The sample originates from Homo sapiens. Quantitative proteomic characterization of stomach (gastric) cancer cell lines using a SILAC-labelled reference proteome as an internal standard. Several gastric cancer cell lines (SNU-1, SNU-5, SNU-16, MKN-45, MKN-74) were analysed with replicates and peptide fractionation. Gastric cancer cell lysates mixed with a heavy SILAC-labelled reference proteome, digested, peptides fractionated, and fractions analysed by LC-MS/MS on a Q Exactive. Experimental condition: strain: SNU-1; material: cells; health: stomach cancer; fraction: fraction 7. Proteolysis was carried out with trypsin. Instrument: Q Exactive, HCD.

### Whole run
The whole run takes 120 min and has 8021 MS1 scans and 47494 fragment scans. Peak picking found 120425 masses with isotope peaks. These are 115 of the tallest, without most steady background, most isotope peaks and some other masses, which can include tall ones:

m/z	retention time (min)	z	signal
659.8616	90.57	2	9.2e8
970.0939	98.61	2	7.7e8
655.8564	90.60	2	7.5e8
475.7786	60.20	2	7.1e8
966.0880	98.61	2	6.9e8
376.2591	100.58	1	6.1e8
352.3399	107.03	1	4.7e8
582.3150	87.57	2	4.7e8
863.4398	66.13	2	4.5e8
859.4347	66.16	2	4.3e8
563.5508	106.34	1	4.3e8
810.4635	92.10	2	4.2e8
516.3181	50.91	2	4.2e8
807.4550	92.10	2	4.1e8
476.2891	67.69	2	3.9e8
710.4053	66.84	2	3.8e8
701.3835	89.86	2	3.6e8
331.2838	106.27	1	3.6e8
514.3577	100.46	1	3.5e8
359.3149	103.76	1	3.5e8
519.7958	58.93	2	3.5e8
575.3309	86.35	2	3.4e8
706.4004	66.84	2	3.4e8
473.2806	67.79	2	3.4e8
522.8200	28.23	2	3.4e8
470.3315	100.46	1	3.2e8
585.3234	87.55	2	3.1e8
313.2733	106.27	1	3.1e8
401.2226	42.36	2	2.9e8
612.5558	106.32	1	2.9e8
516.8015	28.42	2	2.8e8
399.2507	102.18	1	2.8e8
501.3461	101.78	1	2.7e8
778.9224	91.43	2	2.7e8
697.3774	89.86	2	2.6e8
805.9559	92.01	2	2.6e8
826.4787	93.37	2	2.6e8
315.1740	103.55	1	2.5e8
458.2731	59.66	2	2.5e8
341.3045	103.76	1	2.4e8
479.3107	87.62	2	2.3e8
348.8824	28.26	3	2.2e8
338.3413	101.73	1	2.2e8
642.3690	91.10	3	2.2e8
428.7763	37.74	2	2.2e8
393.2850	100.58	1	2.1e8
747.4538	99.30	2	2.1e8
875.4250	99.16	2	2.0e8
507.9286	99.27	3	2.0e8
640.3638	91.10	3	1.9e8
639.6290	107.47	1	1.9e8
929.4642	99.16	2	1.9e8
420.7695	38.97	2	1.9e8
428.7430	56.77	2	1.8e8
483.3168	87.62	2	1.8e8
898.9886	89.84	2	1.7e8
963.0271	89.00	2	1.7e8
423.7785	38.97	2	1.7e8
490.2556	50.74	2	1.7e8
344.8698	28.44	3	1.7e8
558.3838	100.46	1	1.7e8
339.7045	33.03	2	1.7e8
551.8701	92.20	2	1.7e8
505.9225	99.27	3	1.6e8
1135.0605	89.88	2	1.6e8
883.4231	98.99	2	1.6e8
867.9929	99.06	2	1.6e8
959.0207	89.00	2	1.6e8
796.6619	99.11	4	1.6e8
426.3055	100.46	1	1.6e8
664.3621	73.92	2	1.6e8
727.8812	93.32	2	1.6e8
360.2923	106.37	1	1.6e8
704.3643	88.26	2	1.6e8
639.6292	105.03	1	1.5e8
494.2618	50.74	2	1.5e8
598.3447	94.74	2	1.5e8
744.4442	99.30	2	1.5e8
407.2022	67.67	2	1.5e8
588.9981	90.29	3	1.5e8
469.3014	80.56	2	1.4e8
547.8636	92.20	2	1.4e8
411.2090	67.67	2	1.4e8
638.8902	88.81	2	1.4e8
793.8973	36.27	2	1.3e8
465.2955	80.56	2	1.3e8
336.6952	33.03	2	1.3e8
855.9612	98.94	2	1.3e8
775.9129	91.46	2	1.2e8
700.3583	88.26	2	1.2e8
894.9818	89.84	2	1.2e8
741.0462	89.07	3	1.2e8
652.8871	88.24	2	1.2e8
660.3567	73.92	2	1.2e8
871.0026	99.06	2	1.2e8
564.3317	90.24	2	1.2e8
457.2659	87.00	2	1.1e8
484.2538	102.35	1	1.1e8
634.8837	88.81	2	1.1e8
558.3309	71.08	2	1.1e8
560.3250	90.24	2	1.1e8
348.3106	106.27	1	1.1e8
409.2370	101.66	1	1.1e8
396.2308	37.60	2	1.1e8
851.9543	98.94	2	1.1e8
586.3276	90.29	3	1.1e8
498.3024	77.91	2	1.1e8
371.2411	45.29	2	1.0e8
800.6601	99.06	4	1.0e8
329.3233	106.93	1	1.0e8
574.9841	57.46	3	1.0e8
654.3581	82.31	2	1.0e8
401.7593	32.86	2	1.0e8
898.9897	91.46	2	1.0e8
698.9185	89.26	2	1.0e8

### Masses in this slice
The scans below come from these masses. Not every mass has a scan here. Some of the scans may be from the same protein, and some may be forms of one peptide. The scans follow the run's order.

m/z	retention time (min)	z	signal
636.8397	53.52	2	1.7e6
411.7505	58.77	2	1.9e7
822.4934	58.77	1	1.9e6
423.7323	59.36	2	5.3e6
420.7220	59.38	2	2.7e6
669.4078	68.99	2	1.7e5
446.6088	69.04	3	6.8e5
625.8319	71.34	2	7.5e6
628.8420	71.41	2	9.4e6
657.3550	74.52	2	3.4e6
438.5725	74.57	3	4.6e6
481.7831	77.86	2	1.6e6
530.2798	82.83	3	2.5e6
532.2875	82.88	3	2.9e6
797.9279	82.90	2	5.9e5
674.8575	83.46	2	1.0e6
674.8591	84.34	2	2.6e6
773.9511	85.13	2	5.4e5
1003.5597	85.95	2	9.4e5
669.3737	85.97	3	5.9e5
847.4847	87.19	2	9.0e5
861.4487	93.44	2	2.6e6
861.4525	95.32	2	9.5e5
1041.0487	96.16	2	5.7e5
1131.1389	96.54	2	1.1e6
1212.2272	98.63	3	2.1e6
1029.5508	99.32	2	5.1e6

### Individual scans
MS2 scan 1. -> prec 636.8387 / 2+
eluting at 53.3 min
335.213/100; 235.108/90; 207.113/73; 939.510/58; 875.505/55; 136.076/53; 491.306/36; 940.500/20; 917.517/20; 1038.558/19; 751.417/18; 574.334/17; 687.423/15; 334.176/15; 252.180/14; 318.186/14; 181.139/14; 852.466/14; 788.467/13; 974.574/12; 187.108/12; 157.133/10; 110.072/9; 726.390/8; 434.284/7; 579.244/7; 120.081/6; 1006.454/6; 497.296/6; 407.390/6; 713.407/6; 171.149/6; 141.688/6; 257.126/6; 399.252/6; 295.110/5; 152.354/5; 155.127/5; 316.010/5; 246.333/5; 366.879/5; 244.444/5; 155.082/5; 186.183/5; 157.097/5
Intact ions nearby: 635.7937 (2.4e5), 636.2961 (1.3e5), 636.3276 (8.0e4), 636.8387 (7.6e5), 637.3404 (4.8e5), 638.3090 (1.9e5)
Assigned peaks: 136.076 is Y immonium; 155.082 is internal-PG; 157.097 is internal-GV; 181.139 is y1; 187.108 is internal-VS; 207.113 is a2; 235.108 is b2; 318.186 is y3-NH3; 334.176 is b3; 335.213 is y3; 434.284 is y4; 491.306 is y5; 687.423 is y7-CH4SO; 751.417 is y7; 852.466 is y8; 875.505 is y9-CH4SO; 939.510 is y9; 974.574 is y10-CH4SO; 1038.558 is y10
Interpretation: AYVSTLM[Oxidation]GVPGR[Label:13C(6)] (prob. 99%)

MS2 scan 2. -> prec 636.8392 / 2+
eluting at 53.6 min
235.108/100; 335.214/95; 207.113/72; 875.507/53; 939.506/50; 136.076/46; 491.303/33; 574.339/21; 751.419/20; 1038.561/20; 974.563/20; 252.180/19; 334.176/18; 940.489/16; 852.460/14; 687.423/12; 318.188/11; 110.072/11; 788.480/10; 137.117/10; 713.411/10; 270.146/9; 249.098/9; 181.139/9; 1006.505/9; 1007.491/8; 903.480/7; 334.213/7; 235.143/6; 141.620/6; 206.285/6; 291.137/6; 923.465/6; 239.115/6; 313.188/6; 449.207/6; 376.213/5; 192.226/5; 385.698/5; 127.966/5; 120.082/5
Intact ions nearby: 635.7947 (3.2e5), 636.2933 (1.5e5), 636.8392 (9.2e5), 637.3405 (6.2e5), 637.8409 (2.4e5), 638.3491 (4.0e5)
Same precursor as scan 1 and at about the same time. Shared peaks include scan 1's b3, y1, y3, y5, y7, y8, y9 and y10.
Assigned peaks: 136.076 is Y immonium; 181.139 is y1; 207.113 is a2; 235.108 is b2; 318.188 is y3-NH3; 334.176 is b3; 335.214 is y3; 376.213 is y7 2+; 449.207 is internal-STLM[Oxidation]; 491.303 is y5; 574.339 is y6-CH4SO; 687.423 is y7-CH4SO; 751.419 is y7; 852.460 is y8; 875.507 is y9-CH4SO; 939.506 is y9; 1038.561 is y10
Interpretation: AYVSTLM[Oxidation]GVPGR[Label:13C(6)] (prob. 99%)

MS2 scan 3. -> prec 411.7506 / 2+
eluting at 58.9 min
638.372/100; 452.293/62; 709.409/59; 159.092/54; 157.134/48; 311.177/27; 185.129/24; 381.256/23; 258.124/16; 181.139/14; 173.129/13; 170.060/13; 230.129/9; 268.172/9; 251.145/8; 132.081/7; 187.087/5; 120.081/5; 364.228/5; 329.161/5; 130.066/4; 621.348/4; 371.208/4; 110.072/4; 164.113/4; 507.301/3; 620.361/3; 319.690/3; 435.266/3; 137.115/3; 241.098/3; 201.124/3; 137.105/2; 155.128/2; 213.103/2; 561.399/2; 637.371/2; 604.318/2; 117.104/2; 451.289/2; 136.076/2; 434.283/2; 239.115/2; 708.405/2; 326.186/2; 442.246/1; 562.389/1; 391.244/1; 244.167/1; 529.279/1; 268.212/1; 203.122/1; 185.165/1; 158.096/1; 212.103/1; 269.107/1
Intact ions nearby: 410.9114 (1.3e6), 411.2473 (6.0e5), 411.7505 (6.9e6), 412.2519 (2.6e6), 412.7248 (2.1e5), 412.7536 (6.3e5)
Assigned peaks: 157.134 is a2; 159.092 is W immonium; 164.113 is y1-NH3; 173.129 is internal-LS-CO; 181.139 is y1; 185.129 is b2; 201.124 is internal-LS; 230.129 is internal-AW-CO; 251.145 is y2-NH3; 258.124 is internal-AW; 268.172 is y2; 311.177 is y5-NH3 2+; 319.690 is y5 2+; 329.161 is internal-AWA; 364.228 is y3-NH3; 371.208 is b3; 381.256 is y3; 434.283 is y4-H2O; 435.266 is y4-NH3; 442.246 is b4; 452.293 is y4; 620.361 is y5-H2O; 621.348 is y5-NH3; 638.372 is y5; 709.409 is y6
Interpretation: IAWALSR[Label:13C(6)] (prob. 99%)

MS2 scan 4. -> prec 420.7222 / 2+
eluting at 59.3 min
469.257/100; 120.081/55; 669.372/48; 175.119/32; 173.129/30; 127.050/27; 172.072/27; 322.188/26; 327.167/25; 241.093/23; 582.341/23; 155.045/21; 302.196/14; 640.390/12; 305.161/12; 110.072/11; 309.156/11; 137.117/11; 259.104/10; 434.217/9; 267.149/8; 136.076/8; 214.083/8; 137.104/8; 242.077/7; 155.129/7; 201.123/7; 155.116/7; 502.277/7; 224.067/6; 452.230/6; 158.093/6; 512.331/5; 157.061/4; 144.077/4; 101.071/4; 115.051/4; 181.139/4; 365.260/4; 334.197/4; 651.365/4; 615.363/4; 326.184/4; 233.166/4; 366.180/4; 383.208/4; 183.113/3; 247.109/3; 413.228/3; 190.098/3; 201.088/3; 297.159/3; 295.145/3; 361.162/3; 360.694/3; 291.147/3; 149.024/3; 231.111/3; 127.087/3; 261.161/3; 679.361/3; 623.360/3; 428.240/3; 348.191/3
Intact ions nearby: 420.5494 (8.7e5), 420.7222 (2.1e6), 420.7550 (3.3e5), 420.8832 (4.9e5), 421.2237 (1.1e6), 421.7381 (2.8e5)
Assigned peaks: 120.081 is F immonium; 144.077 is a2; 155.045 is b2-NH3; 158.093 is y1-NH3; 172.072 is b2; 173.129 is internal-SL-CO; 175.119 is y1; 183.113 is internal-SL-H2O; 201.123 is internal-SL; 231.111 is a3; 233.166 is internal-LF-CO; 241.093 is b3-H2O; 242.077 is b3-NH3; 259.104 is b3; 261.161 is internal-LF; 267.149 is internal-FF-CO; 295.145 is internal-FF; 305.161 is y2-NH3; 322.188 is y2; 326.184 is y5-H2O 2+; 348.191 is internal-SLF; 383.208 is y6-H2O 2+; 452.230 is y3-NH3; 469.257 is y3; 582.341 is y4; 651.365 is y5-H2O; 669.372 is y5
Interpretation: GNSLFFR (prob. 99%)

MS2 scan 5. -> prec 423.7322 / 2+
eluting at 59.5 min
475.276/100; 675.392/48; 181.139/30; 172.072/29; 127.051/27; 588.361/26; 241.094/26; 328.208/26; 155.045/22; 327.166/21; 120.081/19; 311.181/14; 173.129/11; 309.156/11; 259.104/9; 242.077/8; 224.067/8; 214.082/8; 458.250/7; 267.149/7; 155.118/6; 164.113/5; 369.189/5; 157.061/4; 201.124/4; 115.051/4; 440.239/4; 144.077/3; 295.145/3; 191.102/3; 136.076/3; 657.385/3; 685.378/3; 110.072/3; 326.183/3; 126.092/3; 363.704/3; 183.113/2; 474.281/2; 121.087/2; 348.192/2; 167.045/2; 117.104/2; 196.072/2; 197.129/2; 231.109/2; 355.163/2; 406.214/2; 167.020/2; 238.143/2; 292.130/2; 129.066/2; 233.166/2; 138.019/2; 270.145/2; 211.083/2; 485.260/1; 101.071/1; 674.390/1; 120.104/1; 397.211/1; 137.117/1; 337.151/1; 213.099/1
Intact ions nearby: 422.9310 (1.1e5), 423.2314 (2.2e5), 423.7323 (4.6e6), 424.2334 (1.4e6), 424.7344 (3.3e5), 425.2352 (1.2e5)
Against scan 4, this peptide measures about 6.02 Da heavier. Shared peaks include that scan's b2 and b3. Shifted by that mass: scan 4's y1 to 181.139, y2 to 328.208, y3 to 475.276, y4 to 588.361, y5 to 675.392.
Assigned peaks: 120.081 is F immonium; 144.077 is a2; 155.045 is b2-NH3; 164.113 is y1-NH3; 172.072 is b2; 173.129 is internal-SL-CO; 181.139 is y1; 183.113 is internal-SL-H2O; 201.124 is internal-SL; 231.109 is a3; 241.094 is b3-H2O; 242.077 is b3-NH3; 259.104 is b3; 267.149 is internal-FF-CO; 295.145 is internal-FF; 311.181 is y2-NH3; 328.208 is y2; 348.192 is internal-SLF; 355.163 is b4-NH3; 458.250 is y3-NH3; 475.276 is y3; 588.361 is y4; 657.385 is y5-H2O; 675.392 is y5
Interpretation: GNSLFFR[Label:13C(6)] (prob. 99%)

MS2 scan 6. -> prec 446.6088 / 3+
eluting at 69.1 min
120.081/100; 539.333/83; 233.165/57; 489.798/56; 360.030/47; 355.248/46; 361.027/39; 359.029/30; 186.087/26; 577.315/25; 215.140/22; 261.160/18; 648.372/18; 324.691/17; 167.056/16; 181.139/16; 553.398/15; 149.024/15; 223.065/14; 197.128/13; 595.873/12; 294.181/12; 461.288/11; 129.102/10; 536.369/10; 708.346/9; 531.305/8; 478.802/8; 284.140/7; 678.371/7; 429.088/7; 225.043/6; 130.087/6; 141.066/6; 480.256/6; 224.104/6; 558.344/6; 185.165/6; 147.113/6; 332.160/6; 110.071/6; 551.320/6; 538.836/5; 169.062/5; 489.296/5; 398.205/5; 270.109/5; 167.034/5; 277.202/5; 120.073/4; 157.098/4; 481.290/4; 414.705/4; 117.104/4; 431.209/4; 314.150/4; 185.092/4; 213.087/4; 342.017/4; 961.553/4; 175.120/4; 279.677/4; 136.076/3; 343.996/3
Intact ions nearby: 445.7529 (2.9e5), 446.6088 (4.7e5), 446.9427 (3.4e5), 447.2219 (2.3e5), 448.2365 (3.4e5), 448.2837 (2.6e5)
Assigned peaks: 120.081 is F immonium; 129.102 is internal-VG-CO; 157.098 is internal-VG; 181.139 is y1; 185.092 is internal-PD-CO; 197.128 is internal-VP; 213.087 is internal-PD; 233.165 is a2; 261.160 is b2; 270.109 is internal-GPD; 277.202 is y4 2+; 355.248 is y6 2+; 461.288 is y8 2+; 481.290 is y9-NH3 2+; 489.798 is y9 2+; 536.369 is y4-NH3; 539.333 is y10 2+; 553.398 is y4; 595.873 is y11 2+
Interpretation: FLVGPDGVPLR[Label:13C(6)]R[Label:13C(6)] (prob. 99%)

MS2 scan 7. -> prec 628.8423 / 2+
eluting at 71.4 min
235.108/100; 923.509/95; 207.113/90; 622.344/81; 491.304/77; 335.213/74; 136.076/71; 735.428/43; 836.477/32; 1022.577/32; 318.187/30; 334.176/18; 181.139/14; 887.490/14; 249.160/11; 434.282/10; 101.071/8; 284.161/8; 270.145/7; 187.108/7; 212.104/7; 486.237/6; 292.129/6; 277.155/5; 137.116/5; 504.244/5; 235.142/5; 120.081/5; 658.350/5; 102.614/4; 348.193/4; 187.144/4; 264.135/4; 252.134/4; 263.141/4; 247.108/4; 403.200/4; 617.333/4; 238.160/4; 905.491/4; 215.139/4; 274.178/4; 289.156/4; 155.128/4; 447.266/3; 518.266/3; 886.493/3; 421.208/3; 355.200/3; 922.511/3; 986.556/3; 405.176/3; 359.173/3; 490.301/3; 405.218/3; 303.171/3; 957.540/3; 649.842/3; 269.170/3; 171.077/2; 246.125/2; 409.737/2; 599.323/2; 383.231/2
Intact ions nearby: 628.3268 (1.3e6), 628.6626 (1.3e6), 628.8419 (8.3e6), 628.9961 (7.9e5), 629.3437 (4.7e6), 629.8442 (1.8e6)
Against scan 1, the neutral mass is about 15.99 Da lighter. Recurring here: that scan's b2, b3, y1, y3, y4 and y5. Moved by the same mass: that scan's y7 to 735.428, y8 to 836.477, y9 to 923.509, y10 to 1022.577.
Assigned peaks: 136.076 is Y immonium; 181.139 is y1; 187.108 is internal-VS; 187.144 is internal-TL-CO; 207.113 is a2; 215.139 is internal-TL; 235.108 is b2; 238.160 is y2; 263.141 is internal-YV; 318.187 is y3-NH3; 334.176 is b3; 335.213 is y3; 403.200 is b4-H2O; 409.737 is y8-H2O 2+; 421.208 is b4; 434.282 is y4; 491.304 is y5; 504.244 is b5-H2O; 617.333 is b6-H2O; 622.344 is y6; 735.428 is y7; 836.477 is y8; 905.491 is y9-H2O; 923.509 is y9; 1022.577 is y10
Interpretation: AYVSTLMGVPGR[Label:13C(6)] (prob. 99%)

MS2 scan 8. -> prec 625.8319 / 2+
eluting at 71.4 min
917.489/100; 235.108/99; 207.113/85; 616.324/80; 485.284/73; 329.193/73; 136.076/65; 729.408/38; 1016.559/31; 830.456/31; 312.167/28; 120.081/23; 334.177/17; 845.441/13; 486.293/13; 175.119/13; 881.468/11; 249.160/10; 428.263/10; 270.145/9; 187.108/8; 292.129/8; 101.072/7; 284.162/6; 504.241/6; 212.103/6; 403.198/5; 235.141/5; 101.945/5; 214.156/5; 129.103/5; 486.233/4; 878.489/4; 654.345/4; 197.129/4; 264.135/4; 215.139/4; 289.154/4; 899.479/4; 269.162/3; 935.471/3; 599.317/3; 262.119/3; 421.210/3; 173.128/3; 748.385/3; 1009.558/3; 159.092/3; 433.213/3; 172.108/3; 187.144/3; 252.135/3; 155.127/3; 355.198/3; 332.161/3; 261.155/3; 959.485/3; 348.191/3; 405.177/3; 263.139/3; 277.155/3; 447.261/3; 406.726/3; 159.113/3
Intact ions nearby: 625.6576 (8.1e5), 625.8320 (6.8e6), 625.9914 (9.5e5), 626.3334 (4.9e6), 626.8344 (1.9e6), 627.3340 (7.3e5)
Compared with scan 7, the neutral mass is about 6.02 Da lighter. Recurring here: scan 7's b2, b3 and b4. Moved by the same mass: scan 7's y1 to 175.119, y3 to 329.193, y4 to 428.263, y5 to 485.284, y6 to 616.324.
Assigned peaks: 136.076 is Y immonium; 159.113 is internal-VS-CO; 175.119 is y1; 187.108 is internal-VS; 187.144 is internal-TL-CO; 197.129 is internal-VP; 207.113 is a2; 215.139 is internal-TL; 235.108 is b2; 263.139 is internal-YV; 312.167 is y3-NH3; 329.193 is y3; 334.177 is b3; 403.198 is b4-H2O; 406.726 is y8-H2O 2+; 421.210 is b4; 428.263 is y4; 433.213 is internal-STLM; 485.284 is y5; 504.241 is b5-H2O; 616.324 is y6; 729.408 is y7; 830.456 is y8; 899.479 is y9-H2O; 917.489 is y9; 1016.559 is y10
Interpretation: AYVSTLMGVPGR (prob. 99%)

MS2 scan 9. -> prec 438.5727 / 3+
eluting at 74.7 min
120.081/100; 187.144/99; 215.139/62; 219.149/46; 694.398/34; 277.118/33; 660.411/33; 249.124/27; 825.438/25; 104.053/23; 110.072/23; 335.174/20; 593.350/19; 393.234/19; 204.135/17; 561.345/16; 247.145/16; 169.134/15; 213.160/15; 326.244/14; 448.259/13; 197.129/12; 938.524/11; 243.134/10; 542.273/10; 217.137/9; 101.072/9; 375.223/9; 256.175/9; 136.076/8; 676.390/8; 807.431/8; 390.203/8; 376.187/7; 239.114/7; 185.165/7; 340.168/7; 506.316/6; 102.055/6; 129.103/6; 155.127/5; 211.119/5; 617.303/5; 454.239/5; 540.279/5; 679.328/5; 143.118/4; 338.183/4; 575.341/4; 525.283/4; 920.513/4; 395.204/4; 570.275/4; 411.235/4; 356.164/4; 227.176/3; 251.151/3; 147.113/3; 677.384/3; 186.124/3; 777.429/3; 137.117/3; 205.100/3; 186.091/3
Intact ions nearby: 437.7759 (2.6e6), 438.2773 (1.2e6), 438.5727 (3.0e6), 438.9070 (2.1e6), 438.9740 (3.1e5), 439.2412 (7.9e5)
Assigned peaks: 102.055 is E immonium; 104.053 is M immonium; 110.072 is H immonium; 120.081 is F immonium; 137.117 is y1-H2O; 155.127 is y1; 211.119 is internal-HT-CO; 215.139 is internal-EL-CO; 219.149 is a2; 239.114 is internal-HT; 243.134 is internal-EL; 247.145 is b2; 249.124 is internal-FE-CO; 251.151 is internal-LH; 256.175 is y2; 277.118 is internal-FE; 338.183 is internal-SLH; 375.223 is y3-H2O; 376.187 is b3; 390.203 is internal-FEL; 393.234 is y3; 506.316 is y4; 525.283 is y9-H2O 2+; 575.341 is y5-H2O; 593.350 is y5; 676.390 is y6-H2O; 694.398 is y6; 807.431 is y7-H2O; 825.438 is y7; 920.513 is y8-H2O; 938.524 is y8
Interpretation: VFELMTSLHTK[Label:13C(6)15N(2)] (prob. 99%)

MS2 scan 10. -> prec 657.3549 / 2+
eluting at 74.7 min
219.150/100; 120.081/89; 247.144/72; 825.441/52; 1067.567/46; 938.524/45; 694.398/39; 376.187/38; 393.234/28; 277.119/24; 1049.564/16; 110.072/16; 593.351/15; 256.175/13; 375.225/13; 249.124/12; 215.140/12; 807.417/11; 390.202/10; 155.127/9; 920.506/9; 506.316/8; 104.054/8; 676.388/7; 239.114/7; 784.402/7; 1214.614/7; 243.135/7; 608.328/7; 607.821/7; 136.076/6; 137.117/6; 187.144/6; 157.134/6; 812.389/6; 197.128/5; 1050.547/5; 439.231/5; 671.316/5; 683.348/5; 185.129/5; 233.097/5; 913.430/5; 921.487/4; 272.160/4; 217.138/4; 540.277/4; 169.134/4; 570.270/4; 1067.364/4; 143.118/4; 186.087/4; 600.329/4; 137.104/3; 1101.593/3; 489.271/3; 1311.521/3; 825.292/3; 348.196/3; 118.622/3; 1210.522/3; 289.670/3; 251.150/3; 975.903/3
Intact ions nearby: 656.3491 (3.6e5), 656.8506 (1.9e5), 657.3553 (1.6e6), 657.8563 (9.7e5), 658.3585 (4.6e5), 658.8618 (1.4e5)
The same neutral mass as scan 9, in a different charge state and at about the same time. The peaks in common include scan 9's y1, y2, y3, y4, y5, y6, y7 and y8.
Assigned peaks: 104.054 is M immonium; 110.072 is H immonium; 120.081 is F immonium; 137.117 is y1-H2O; 155.127 is y1; 215.140 is internal-EL-CO; 219.150 is a2; 233.097 is internal-MT; 239.114 is internal-HT; 243.135 is internal-EL; 247.144 is b2; 249.124 is internal-FE-CO; 251.150 is internal-LH; 256.175 is y2; 277.119 is internal-FE; 348.196 is a3; 375.225 is y3-H2O; 376.187 is b3; 390.202 is internal-FEL; 393.234 is y3; 439.231 is internal-TSLH; 489.271 is b4; 506.316 is y4; 593.351 is y5; 607.821 is y10 2+; 608.328 is y10 2+ 13C; 676.388 is y6-H2O; 694.398 is y6; 825.441 is y7; 920.506 is y8-H2O; 938.524 is y8; 1049.564 is y9-H2O; 1050.547 is y9-NH3; 1067.567 is y9
Interpretation: VFELMTSLHTK[Label:13C(6)15N(2)] (prob. 99%)

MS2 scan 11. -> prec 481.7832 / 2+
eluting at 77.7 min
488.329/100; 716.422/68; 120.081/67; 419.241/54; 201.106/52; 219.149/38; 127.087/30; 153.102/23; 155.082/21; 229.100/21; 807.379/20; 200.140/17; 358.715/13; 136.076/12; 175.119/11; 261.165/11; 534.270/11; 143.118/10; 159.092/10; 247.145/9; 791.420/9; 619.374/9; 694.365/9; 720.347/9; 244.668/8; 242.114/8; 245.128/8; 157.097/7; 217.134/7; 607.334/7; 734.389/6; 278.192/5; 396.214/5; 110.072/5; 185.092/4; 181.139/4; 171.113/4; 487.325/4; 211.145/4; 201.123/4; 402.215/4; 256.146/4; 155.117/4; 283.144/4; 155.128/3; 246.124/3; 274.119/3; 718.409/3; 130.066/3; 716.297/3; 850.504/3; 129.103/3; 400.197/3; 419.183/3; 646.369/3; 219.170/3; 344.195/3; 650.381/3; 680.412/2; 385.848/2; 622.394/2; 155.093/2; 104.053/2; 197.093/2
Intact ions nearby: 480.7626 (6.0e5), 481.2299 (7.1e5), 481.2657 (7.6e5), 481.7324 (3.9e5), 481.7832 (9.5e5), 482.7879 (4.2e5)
Assigned peaks: 104.053 is M immonium; 120.081 is F immonium; 181.139 is y1; 201.106 is internal-PM-CO; 211.145 is internal-PL; 217.134 is internal-FP-CO; 219.149 is a2; 229.100 is internal-PM; 244.668 is y4 2+; 245.128 is internal-FP; 247.145 is b2; 261.165 is y2-NH3; 278.192 is y2; 344.195 is b3; 358.715 is y6 2+; 488.329 is y4; 619.374 is y5; 716.422 is y6
Interpretation: VFPMPLPR[Label:13C(6)] (prob. 98%)

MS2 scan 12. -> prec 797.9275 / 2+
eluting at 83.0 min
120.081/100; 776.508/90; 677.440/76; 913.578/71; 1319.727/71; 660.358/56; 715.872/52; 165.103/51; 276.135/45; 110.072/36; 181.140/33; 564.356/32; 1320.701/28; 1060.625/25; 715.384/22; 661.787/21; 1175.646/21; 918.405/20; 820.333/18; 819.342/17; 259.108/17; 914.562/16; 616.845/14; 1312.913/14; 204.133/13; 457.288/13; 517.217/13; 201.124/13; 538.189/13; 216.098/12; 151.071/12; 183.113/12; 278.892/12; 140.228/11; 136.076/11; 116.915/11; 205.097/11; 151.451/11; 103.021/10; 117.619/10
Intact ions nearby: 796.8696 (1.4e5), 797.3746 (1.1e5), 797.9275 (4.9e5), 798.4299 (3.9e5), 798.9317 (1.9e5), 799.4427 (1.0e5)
Assigned peaks: 110.072 is H immonium; 120.081 is F immonium; 181.140 is y1; 216.098 is internal-QS; 259.108 is b2-NH3; 276.135 is b2; 457.288 is y8 2+; 564.356 is y5; 616.845 is y11 2+; 660.358 is y12 2+; 677.440 is y6; 715.384 is y13-H2O 2+; 715.872 is y13-NH3 2+; 776.508 is y7; 819.342 is b7; 913.578 is y8; 918.405 is b8; 1060.625 is y9; 1175.646 is y10; 1319.727 is y12
Interpretation: FQSGDFHVINGVLR[Label:13C(6)] (prob. 99%)

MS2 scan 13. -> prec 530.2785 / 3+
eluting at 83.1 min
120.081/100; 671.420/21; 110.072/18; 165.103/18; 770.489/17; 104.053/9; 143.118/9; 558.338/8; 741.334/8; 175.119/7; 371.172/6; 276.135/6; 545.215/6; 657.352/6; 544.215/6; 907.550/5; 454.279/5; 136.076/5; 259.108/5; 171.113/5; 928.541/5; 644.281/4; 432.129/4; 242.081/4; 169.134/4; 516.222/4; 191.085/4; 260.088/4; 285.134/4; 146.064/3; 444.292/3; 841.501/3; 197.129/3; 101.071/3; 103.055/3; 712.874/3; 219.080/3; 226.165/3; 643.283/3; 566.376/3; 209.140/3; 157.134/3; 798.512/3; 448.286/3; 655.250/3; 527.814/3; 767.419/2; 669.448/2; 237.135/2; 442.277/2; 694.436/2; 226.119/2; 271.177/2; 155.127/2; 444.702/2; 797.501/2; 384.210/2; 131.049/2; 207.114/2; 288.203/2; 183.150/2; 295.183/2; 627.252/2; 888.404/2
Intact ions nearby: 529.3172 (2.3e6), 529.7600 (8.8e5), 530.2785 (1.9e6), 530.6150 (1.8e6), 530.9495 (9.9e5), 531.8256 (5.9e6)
Relative to scan 12, this peptide measures about 6.03 Da lighter. Recurring here: scan 12's b2. Shifted by that mass: that scan's y1 to 175.119, y5 to 558.338, y6 to 671.420, y7 to 770.489, y8 to 907.550.
Assigned peaks: 101.071 is Q immonium; 110.072 is H immonium; 120.081 is F immonium; 175.119 is y1; 209.140 is internal-HV-CO; 237.135 is internal-HV; 259.108 is b2-NH3; 260.088 is internal-SGD; 271.177 is y2-NH3; 276.135 is b2; 285.134 is internal-FH; 288.203 is y2; 444.292 is y4; 454.279 is y8 2+; 527.814 is y9 2+; 558.338 is y5; 657.352 is y12 2+; 671.420 is y6; 712.874 is y13-NH3 2+; 770.489 is y7; 907.550 is y8
Interpretation: FQSGDFHVINGVLR (prob. 99%)

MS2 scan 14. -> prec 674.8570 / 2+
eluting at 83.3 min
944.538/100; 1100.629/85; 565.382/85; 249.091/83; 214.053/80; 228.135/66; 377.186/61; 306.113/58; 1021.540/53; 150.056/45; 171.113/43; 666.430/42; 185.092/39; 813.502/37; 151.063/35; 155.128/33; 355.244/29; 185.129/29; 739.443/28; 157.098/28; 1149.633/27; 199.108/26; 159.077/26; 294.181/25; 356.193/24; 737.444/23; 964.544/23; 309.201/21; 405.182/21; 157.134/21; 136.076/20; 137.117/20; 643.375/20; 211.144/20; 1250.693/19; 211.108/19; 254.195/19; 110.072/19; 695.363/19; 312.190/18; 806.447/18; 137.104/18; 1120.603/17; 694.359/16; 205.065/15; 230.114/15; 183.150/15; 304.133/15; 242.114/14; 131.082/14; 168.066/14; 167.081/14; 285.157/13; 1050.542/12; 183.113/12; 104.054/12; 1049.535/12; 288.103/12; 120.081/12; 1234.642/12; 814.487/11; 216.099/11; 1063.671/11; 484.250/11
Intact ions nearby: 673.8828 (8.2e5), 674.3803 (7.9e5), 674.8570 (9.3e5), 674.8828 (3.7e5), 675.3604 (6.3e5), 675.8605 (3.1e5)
Assigned peaks: 104.054 is M immonium; 120.081 is F immonium; 137.117 is y1-H2O; 155.128 is y1; 185.092 is b2-CH4SO; 242.114 is b3-CH4SO; 249.091 is b2; 254.195 is y2; 288.103 is b3-H2O; 294.181 is internal-TPL-H2O; 304.133 is internal-M[Oxidation]GV; 306.113 is b3; 312.190 is internal-TPL; 355.244 is y3; 377.186 is a4; 405.182 is b4; 565.382 is y5; 666.430 is y6; 813.502 is y7; 944.538 is y8; 1100.629 is y10
Interpretation: TM[Oxidation]GVMFTPLTVK[Label:13C(6)15N(2)] (prob. 99%)

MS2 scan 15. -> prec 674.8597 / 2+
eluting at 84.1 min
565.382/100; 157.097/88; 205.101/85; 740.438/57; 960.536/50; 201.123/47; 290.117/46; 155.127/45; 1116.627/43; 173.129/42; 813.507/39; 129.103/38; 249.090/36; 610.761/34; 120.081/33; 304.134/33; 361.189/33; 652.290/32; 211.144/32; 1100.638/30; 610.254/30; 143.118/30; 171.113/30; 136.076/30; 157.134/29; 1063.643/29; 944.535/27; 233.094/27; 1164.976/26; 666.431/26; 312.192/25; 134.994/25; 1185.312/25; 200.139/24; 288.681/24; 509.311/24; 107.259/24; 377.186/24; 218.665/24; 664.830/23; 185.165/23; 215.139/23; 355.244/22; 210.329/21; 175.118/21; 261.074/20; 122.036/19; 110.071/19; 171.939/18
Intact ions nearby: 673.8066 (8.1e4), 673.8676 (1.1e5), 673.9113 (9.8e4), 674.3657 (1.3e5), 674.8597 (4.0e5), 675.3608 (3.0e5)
Same precursor as scan 14. A modification may sit on another residue here, which would move the fragments between the two sites. Shared peaks include scan 14's y1, y3, y5, y6 and y7.
Assigned peaks: 120.081 is F immonium; 155.127 is y1; 205.101 is a2; 233.094 is b2; 290.117 is b3; 304.134 is internal-GVM[Oxidation]; 312.192 is internal-TPL; 355.244 is y3; 565.382 is y5; 666.431 is y6; 813.507 is y7; 960.536 is y8; 1116.627 is y10
Interpretation: TMGVM[Oxidation]FTPLTVK[Label:13C(6)15N(2)] (prob. 99%)

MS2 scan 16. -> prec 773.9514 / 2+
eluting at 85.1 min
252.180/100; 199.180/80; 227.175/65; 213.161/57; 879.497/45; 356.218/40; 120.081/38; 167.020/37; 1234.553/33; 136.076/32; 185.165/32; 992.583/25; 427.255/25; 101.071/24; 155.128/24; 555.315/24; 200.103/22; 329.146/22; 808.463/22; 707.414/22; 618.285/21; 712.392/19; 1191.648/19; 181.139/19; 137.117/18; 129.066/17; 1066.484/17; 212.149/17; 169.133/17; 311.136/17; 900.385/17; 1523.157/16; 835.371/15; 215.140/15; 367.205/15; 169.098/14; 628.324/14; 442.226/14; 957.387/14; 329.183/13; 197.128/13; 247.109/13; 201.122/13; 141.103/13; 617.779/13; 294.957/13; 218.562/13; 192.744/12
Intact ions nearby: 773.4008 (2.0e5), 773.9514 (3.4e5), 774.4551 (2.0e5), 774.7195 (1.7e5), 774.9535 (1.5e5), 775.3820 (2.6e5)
Assigned peaks: 101.071 is Q immonium; 137.117 is y1-H2O; 155.128 is y1; 199.180 is a2; 200.103 is internal-AQ; 227.175 is b2; 252.180 is y2; 311.136 is internal-EAQ-H2O; 329.146 is internal-EAQ; 329.183 is internal-TGGI; 356.218 is b3; 367.205 is y3; 427.255 is b4; 442.226 is internal-LEAQ; 555.315 is b5; 707.414 is y7; 808.463 is y8; 879.497 is y9; 992.583 is y10
Interpretation: LLEAQIATGGIIDPK[Label:13C(6)15N(2)] (prob. 99%)

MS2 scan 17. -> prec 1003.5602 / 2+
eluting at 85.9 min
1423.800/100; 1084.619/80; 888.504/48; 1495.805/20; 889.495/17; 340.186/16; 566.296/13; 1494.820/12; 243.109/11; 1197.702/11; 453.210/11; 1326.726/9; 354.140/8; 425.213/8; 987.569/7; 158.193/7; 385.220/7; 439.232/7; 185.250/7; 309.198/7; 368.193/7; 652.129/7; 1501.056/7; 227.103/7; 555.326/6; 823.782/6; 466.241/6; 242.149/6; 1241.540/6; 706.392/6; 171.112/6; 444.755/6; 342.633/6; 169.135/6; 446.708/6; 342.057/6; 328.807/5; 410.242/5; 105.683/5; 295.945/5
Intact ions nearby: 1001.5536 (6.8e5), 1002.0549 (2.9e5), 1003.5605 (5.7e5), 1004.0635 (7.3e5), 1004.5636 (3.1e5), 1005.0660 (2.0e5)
Assigned peaks: 171.112 is b2; 227.103 is internal-PE; 243.109 is internal-NGA; 309.198 is y3; 340.186 is internal-PEL; 566.296 is b7-NH3; 888.504 is y10; 987.569 is y11; 1084.619 is y12; 1197.702 is y13; 1326.726 is y14; 1423.800 is y15; 1494.820 is y16
Interpretation: GIVNGAAPELPVPTGGPAVGAR[Label:13C(6)] (prob. 90%)

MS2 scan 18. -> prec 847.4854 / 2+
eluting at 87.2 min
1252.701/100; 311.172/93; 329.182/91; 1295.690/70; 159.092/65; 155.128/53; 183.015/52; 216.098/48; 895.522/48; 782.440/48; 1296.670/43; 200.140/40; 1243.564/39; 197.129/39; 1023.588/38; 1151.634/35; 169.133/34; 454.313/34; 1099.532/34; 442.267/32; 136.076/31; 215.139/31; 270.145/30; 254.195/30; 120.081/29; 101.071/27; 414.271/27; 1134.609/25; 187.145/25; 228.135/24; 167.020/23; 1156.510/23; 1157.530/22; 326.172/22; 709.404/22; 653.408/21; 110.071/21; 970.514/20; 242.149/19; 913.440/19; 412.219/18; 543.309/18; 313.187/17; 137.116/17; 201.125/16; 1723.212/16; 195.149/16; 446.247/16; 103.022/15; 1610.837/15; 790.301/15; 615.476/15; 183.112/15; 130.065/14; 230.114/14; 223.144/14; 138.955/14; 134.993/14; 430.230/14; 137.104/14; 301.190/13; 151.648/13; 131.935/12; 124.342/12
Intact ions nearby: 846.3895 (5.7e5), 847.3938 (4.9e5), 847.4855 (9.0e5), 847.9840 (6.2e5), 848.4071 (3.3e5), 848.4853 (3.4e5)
Assigned peaks: 101.071 is Q immonium; 137.116 is y1-H2O; 155.128 is y1; 183.112 is internal-SI-H2O; 187.145 is a2; 197.129 is b2-H2O; 200.140 is internal-NL-CO; 201.125 is internal-SI; 215.139 is b2; 216.098 is internal-TN; 228.135 is internal-NL; 230.114 is internal-TQ; 242.149 is internal-QL; 254.195 is y2; 301.190 is a3; 311.172 is b3-H2O; 329.182 is b3; 414.271 is a4; 430.230 is internal-TNLT; 442.267 is b4; 454.313 is y4; 543.309 is b5; 653.408 is y6; 782.440 is y7; 895.522 is y8; 1023.588 is y9; 1134.609 is y10-NH3; 1151.634 is y10; 1252.701 is y11
Interpretation: ITNLTQQLEQASIVK[Label:13C(6)15N(2)] (prob. 99%)

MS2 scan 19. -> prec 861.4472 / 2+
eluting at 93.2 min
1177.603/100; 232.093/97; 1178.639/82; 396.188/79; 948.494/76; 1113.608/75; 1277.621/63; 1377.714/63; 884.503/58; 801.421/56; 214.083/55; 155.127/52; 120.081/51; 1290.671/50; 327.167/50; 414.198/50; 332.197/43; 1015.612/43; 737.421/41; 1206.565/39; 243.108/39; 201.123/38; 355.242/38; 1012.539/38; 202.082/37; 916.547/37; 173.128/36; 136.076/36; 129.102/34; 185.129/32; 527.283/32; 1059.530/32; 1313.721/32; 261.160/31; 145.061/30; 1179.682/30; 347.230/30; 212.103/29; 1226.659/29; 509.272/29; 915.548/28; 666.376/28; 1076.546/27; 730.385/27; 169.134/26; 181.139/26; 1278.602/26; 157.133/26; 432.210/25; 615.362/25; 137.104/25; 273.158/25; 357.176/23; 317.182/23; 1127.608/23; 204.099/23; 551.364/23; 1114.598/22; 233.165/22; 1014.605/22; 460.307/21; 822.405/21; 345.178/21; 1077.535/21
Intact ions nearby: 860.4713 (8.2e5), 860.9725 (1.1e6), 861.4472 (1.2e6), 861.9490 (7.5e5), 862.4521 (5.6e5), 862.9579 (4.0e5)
Assigned peaks: 120.081 is F immonium; 145.061 is b2; 155.127 is y1; 204.099 is a3; 214.083 is b3-H2O; 232.093 is b3; 317.182 is a4; 327.167 is b4-H2O; 345.178 is b4; 355.242 is y3; 414.198 is b5-H2O; 432.210 is b5; 527.283 is b6-H2O; 551.364 is y5-CH4SO; 615.362 is y5; 730.385 is y6; 801.421 is y7; 948.494 is y8; 1059.530 is y9-NH3; 1076.546 is y9; 1113.608 is y10-CH4SO; 1177.603 is y10; 1290.671 is y11; 1313.721 is y12-CH4SO; 1377.714 is y12
Interpretation: SGSLSLTQFADM[Oxidation]ISLK[Label:13C(6)15N(2)] (prob. 99%)

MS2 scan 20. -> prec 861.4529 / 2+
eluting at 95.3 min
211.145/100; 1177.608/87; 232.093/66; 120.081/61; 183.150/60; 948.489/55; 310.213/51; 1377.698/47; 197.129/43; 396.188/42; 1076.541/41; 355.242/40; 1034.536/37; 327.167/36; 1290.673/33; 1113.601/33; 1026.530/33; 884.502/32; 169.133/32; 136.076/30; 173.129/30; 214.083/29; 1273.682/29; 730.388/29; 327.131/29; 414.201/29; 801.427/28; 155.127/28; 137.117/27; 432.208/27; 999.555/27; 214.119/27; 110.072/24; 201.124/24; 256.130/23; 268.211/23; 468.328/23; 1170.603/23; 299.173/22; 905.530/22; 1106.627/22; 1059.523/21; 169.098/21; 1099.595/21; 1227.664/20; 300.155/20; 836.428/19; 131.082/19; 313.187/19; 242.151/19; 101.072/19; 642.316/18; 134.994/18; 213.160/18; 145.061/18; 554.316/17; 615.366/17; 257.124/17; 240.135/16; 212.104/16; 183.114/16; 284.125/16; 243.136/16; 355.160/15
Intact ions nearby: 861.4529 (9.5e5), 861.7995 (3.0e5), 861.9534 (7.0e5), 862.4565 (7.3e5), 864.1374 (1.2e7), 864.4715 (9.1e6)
Same precursor as scan 19, but 2 min later. Recurring here: scan 19's y5, y6, y7, y8, y9, y10, y11 and y12.
Assigned peaks: 101.072 is Q immonium; 120.081 is F immonium; 137.117 is y1-H2O; 145.061 is b2; 155.127 is y1; 214.083 is b3-H2O; 232.093 is b3; 268.211 is y2; 327.167 is b4-H2O; 355.242 is y3; 414.201 is b5-H2O; 432.208 is b5; 468.328 is y4; 615.366 is y5; 730.388 is y6; 801.427 is y7; 884.502 is y8-CH4SO; 948.489 is y8; 1059.523 is y9-NH3; 1076.541 is y9; 1113.601 is y10-CH4SO; 1177.608 is y10; 1273.682 is y11-NH3; 1290.673 is y11; 1377.698 is y12
Interpretation: SGSLSLTQFADM[Oxidation]ISLK[Label:13C(6)15N(2)] (prob. 90%)

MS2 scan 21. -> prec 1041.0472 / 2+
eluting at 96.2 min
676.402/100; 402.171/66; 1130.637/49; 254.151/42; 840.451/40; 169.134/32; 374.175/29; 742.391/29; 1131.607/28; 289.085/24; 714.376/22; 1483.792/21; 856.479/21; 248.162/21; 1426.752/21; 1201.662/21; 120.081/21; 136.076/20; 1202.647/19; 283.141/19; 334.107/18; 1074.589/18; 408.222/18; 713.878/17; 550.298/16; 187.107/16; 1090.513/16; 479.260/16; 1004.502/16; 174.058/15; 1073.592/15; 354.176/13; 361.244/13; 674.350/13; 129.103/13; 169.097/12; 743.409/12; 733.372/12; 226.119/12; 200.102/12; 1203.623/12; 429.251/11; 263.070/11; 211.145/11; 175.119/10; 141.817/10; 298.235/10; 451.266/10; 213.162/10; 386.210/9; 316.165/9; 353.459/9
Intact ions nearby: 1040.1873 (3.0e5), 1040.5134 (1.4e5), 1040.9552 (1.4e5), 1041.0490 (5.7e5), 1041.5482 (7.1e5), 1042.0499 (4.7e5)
Assigned peaks: 120.081 is F immonium; 129.103 is y1-H2O; 169.097 is internal-PA; 174.058 is b1; 200.102 is internal-GAA; 211.145 is internal-LP; 226.119 is internal-PGA; 248.162 is y2; 254.151 is internal-PVG; 283.141 is internal-GPGA; 289.085 is b2; 316.165 is internal-PAF; 354.176 is internal-PGAAG; 361.244 is y3; 374.175 is a3; 402.171 is b3; 408.222 is internal-PVGPG; 429.251 is internal-PAFL; 479.260 is internal-PVGPGA; 676.402 is y6; 713.878 is y15 2+; 714.376 is y15 2+ 13C; 742.391 is y16 2+; 840.451 is y18 2+; 1073.592 is y10; 1074.589 is y10 13C; 1130.637 is y11; 1201.662 is y12; 1426.752 is y15; 1483.792 is y16
Interpretation: [Acetyl]-MDLPVGPGAAGPSNVPAFLTK (prob. 90%)

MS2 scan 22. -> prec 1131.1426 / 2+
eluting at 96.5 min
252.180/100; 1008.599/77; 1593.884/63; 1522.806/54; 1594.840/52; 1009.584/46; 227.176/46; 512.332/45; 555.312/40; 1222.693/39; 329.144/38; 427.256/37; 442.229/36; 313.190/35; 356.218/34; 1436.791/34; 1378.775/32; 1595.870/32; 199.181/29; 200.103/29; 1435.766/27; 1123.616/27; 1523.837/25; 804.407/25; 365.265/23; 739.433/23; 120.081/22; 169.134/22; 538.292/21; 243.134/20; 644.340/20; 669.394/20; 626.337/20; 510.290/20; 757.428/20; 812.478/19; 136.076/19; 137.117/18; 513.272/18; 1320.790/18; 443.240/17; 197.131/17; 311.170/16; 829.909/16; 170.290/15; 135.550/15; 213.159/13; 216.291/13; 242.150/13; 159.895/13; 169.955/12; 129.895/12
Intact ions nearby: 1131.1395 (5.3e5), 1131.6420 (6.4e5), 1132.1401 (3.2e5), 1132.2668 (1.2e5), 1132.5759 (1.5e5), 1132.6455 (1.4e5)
Assigned peaks: 120.081 is F immonium; 137.117 is y1-H2O; 169.134 is internal-PV-CO; 197.131 is internal-PV; 199.181 is a2; 200.103 is internal-AQ; 227.176 is b2; 242.150 is internal-QI; 243.134 is internal-LE; 252.180 is y2; 311.170 is internal-PVN; 313.190 is internal-AQI; 329.144 is internal-EAQ; 356.218 is b3; 365.265 is y3; 427.256 is b4; 442.229 is internal-LEAQ; 512.332 is y4; 538.292 is b5-NH3; 555.312 is b5; 644.340 is internal-PVNSVF; 739.433 is b7; 812.478 is y7; 1008.599 is y9; 1123.616 is y10; 1222.693 is y11; 1378.775 is y13; 1593.884 is y16
Interpretation: LLEAQIASGGVVDPVNSVFLPK[Label:13C(6)15N(2)] (prob. 90%)

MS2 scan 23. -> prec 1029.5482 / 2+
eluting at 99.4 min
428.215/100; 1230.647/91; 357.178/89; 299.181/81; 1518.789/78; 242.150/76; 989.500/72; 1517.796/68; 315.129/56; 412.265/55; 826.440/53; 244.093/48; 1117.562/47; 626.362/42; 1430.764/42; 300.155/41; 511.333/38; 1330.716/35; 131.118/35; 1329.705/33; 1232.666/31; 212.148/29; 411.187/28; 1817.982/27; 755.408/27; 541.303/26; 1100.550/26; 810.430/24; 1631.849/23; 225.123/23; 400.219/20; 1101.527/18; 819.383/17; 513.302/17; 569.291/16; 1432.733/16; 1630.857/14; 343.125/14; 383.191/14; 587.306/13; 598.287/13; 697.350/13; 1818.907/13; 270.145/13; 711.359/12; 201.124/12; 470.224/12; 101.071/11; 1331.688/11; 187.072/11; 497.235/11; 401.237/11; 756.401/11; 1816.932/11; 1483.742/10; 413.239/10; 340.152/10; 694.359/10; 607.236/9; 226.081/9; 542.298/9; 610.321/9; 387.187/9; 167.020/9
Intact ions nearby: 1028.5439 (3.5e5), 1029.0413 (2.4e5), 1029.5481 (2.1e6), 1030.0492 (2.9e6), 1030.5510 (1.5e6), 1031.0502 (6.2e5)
Assigned peaks: 101.071 is Q immonium; 187.072 is internal-DA; 201.124 is internal-LS; 212.148 is y2; 225.123 is b2-NH3; 242.150 is b2; 244.093 is internal-QD; 299.181 is y3; 300.155 is internal-DAL; 315.129 is internal-QDA; 340.152 is b3-NH3; 357.178 is b3; 387.187 is internal-DALS; 400.219 is a4; 401.237 is internal-LSTV; 411.187 is b4-NH3; 412.265 is y4; 428.215 is b4; 511.333 is y5; 513.302 is a5; 541.303 is b5; 610.321 is b6-H2O; 626.362 is y6; 755.408 is y7; 810.430 is b8-H2O; 826.440 is y8; 989.500 is y9; 1117.562 is y10; 1230.647 is y11; 1329.705 is y12; 1330.716 is y12 13C; 1430.764 is y13; 1432.733 is b13; 1517.796 is y14; 1518.789 is y14 13C; 1816.932 is y17
Interpretation: IQDALSTVLQYAEDVLSGK[Label:13C(6)15N(2)] (prob. 99%)

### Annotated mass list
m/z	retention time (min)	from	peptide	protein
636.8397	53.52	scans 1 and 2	AYVSTLM[Oxidation]GVPGR[Label:13C(6)]	EIF3F
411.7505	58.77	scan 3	IAWALSR[Label:13C(6)]	GLO1
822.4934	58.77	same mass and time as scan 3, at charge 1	IAWALSR[Label:13C(6)]	GLO1
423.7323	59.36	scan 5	GNSLFFR[Label:13C(6)]	MTCH2
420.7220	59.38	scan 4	GNSLFFR	MTCH2
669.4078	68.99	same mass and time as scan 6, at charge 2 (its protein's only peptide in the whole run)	FLVGPDGVPLR[Label:13C(6)]R[Label:13C(6)]	GPX1 (rests on one peptide)
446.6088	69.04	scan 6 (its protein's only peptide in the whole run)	FLVGPDGVPLR[Label:13C(6)]R[Label:13C(6)]	GPX1 (rests on one peptide)
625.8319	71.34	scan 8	AYVSTLMGVPGR	EIF3F
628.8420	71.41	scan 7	AYVSTLMGVPGR[Label:13C(6)]	EIF3F
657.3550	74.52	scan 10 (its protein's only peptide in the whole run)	VFELMTSLHTK[Label:13C(6)15N(2)]	PSME1 (rests on one peptide)
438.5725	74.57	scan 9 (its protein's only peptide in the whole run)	VFELMTSLHTK[Label:13C(6)15N(2)]	PSME1 (rests on one peptide)
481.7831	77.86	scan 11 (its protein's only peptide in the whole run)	VFPMPLPR[Label:13C(6)]	NCAPH (rests on one peptide)
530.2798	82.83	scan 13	FQSGDFHVINGVLR	CSE1L
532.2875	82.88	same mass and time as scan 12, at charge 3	FQSGDFHVINGVLR[Label:13C(6)]	CSE1L
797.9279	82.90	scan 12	FQSGDFHVINGVLR[Label:13C(6)]	CSE1L
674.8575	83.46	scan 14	TM[Oxidation]GVMFTPLTVK[Label:13C(6)15N(2)]	EIF3F
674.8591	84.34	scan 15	TMGVM[Oxidation]FTPLTVK[Label:13C(6)15N(2)]	EIF3F
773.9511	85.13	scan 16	LLEAQIATGGIIDPK[Label:13C(6)15N(2)]	DSP
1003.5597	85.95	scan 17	GIVNGAAPELPVPTGGPAVGAR[Label:13C(6)]	ATP6V1B2
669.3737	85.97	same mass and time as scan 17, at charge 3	GIVNGAAPELPVPTGGPAVGAR[Label:13C(6)]	ATP6V1B2
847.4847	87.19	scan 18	ITNLTQQLEQASIVK[Label:13C(6)15N(2)]	DSP
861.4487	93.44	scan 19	SGSLSLTQFADM[Oxidation]ISLK[Label:13C(6)15N(2)]	DSP
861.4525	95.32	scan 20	SGSLSLTQFADM[Oxidation]ISLK[Label:13C(6)15N(2)]	DSP
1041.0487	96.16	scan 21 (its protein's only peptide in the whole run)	[Acetyl]-MDLPVGPGAAGPSNVPAFLTK	HSF1 (rests on one peptide)
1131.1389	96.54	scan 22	LLEAQIASGGVVDPVNSVFLPK[Label:13C(6)15N(2)]	DSP
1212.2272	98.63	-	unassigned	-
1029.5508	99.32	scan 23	IQDALSTVLQYAEDVLSGK[Label:13C(6)15N(2)]	EIF3F

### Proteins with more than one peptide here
- Scans 1, 2, 7, 8, 14, 15 and 23: 3 peptides of Eukaryotic translation initiation factor 3 subunit F (EIF3F, O00303). These scans cover residues 215-238 and 279-297 of its 357 residues.
- Scans 16, 18, 19, 20 and 22: 4 peptides of Desmoplakin (DSP, P15924). These scans cover residues 1612-1626, 2124-2145, 2367-2381 and 2549-2564 of its 2871 residues.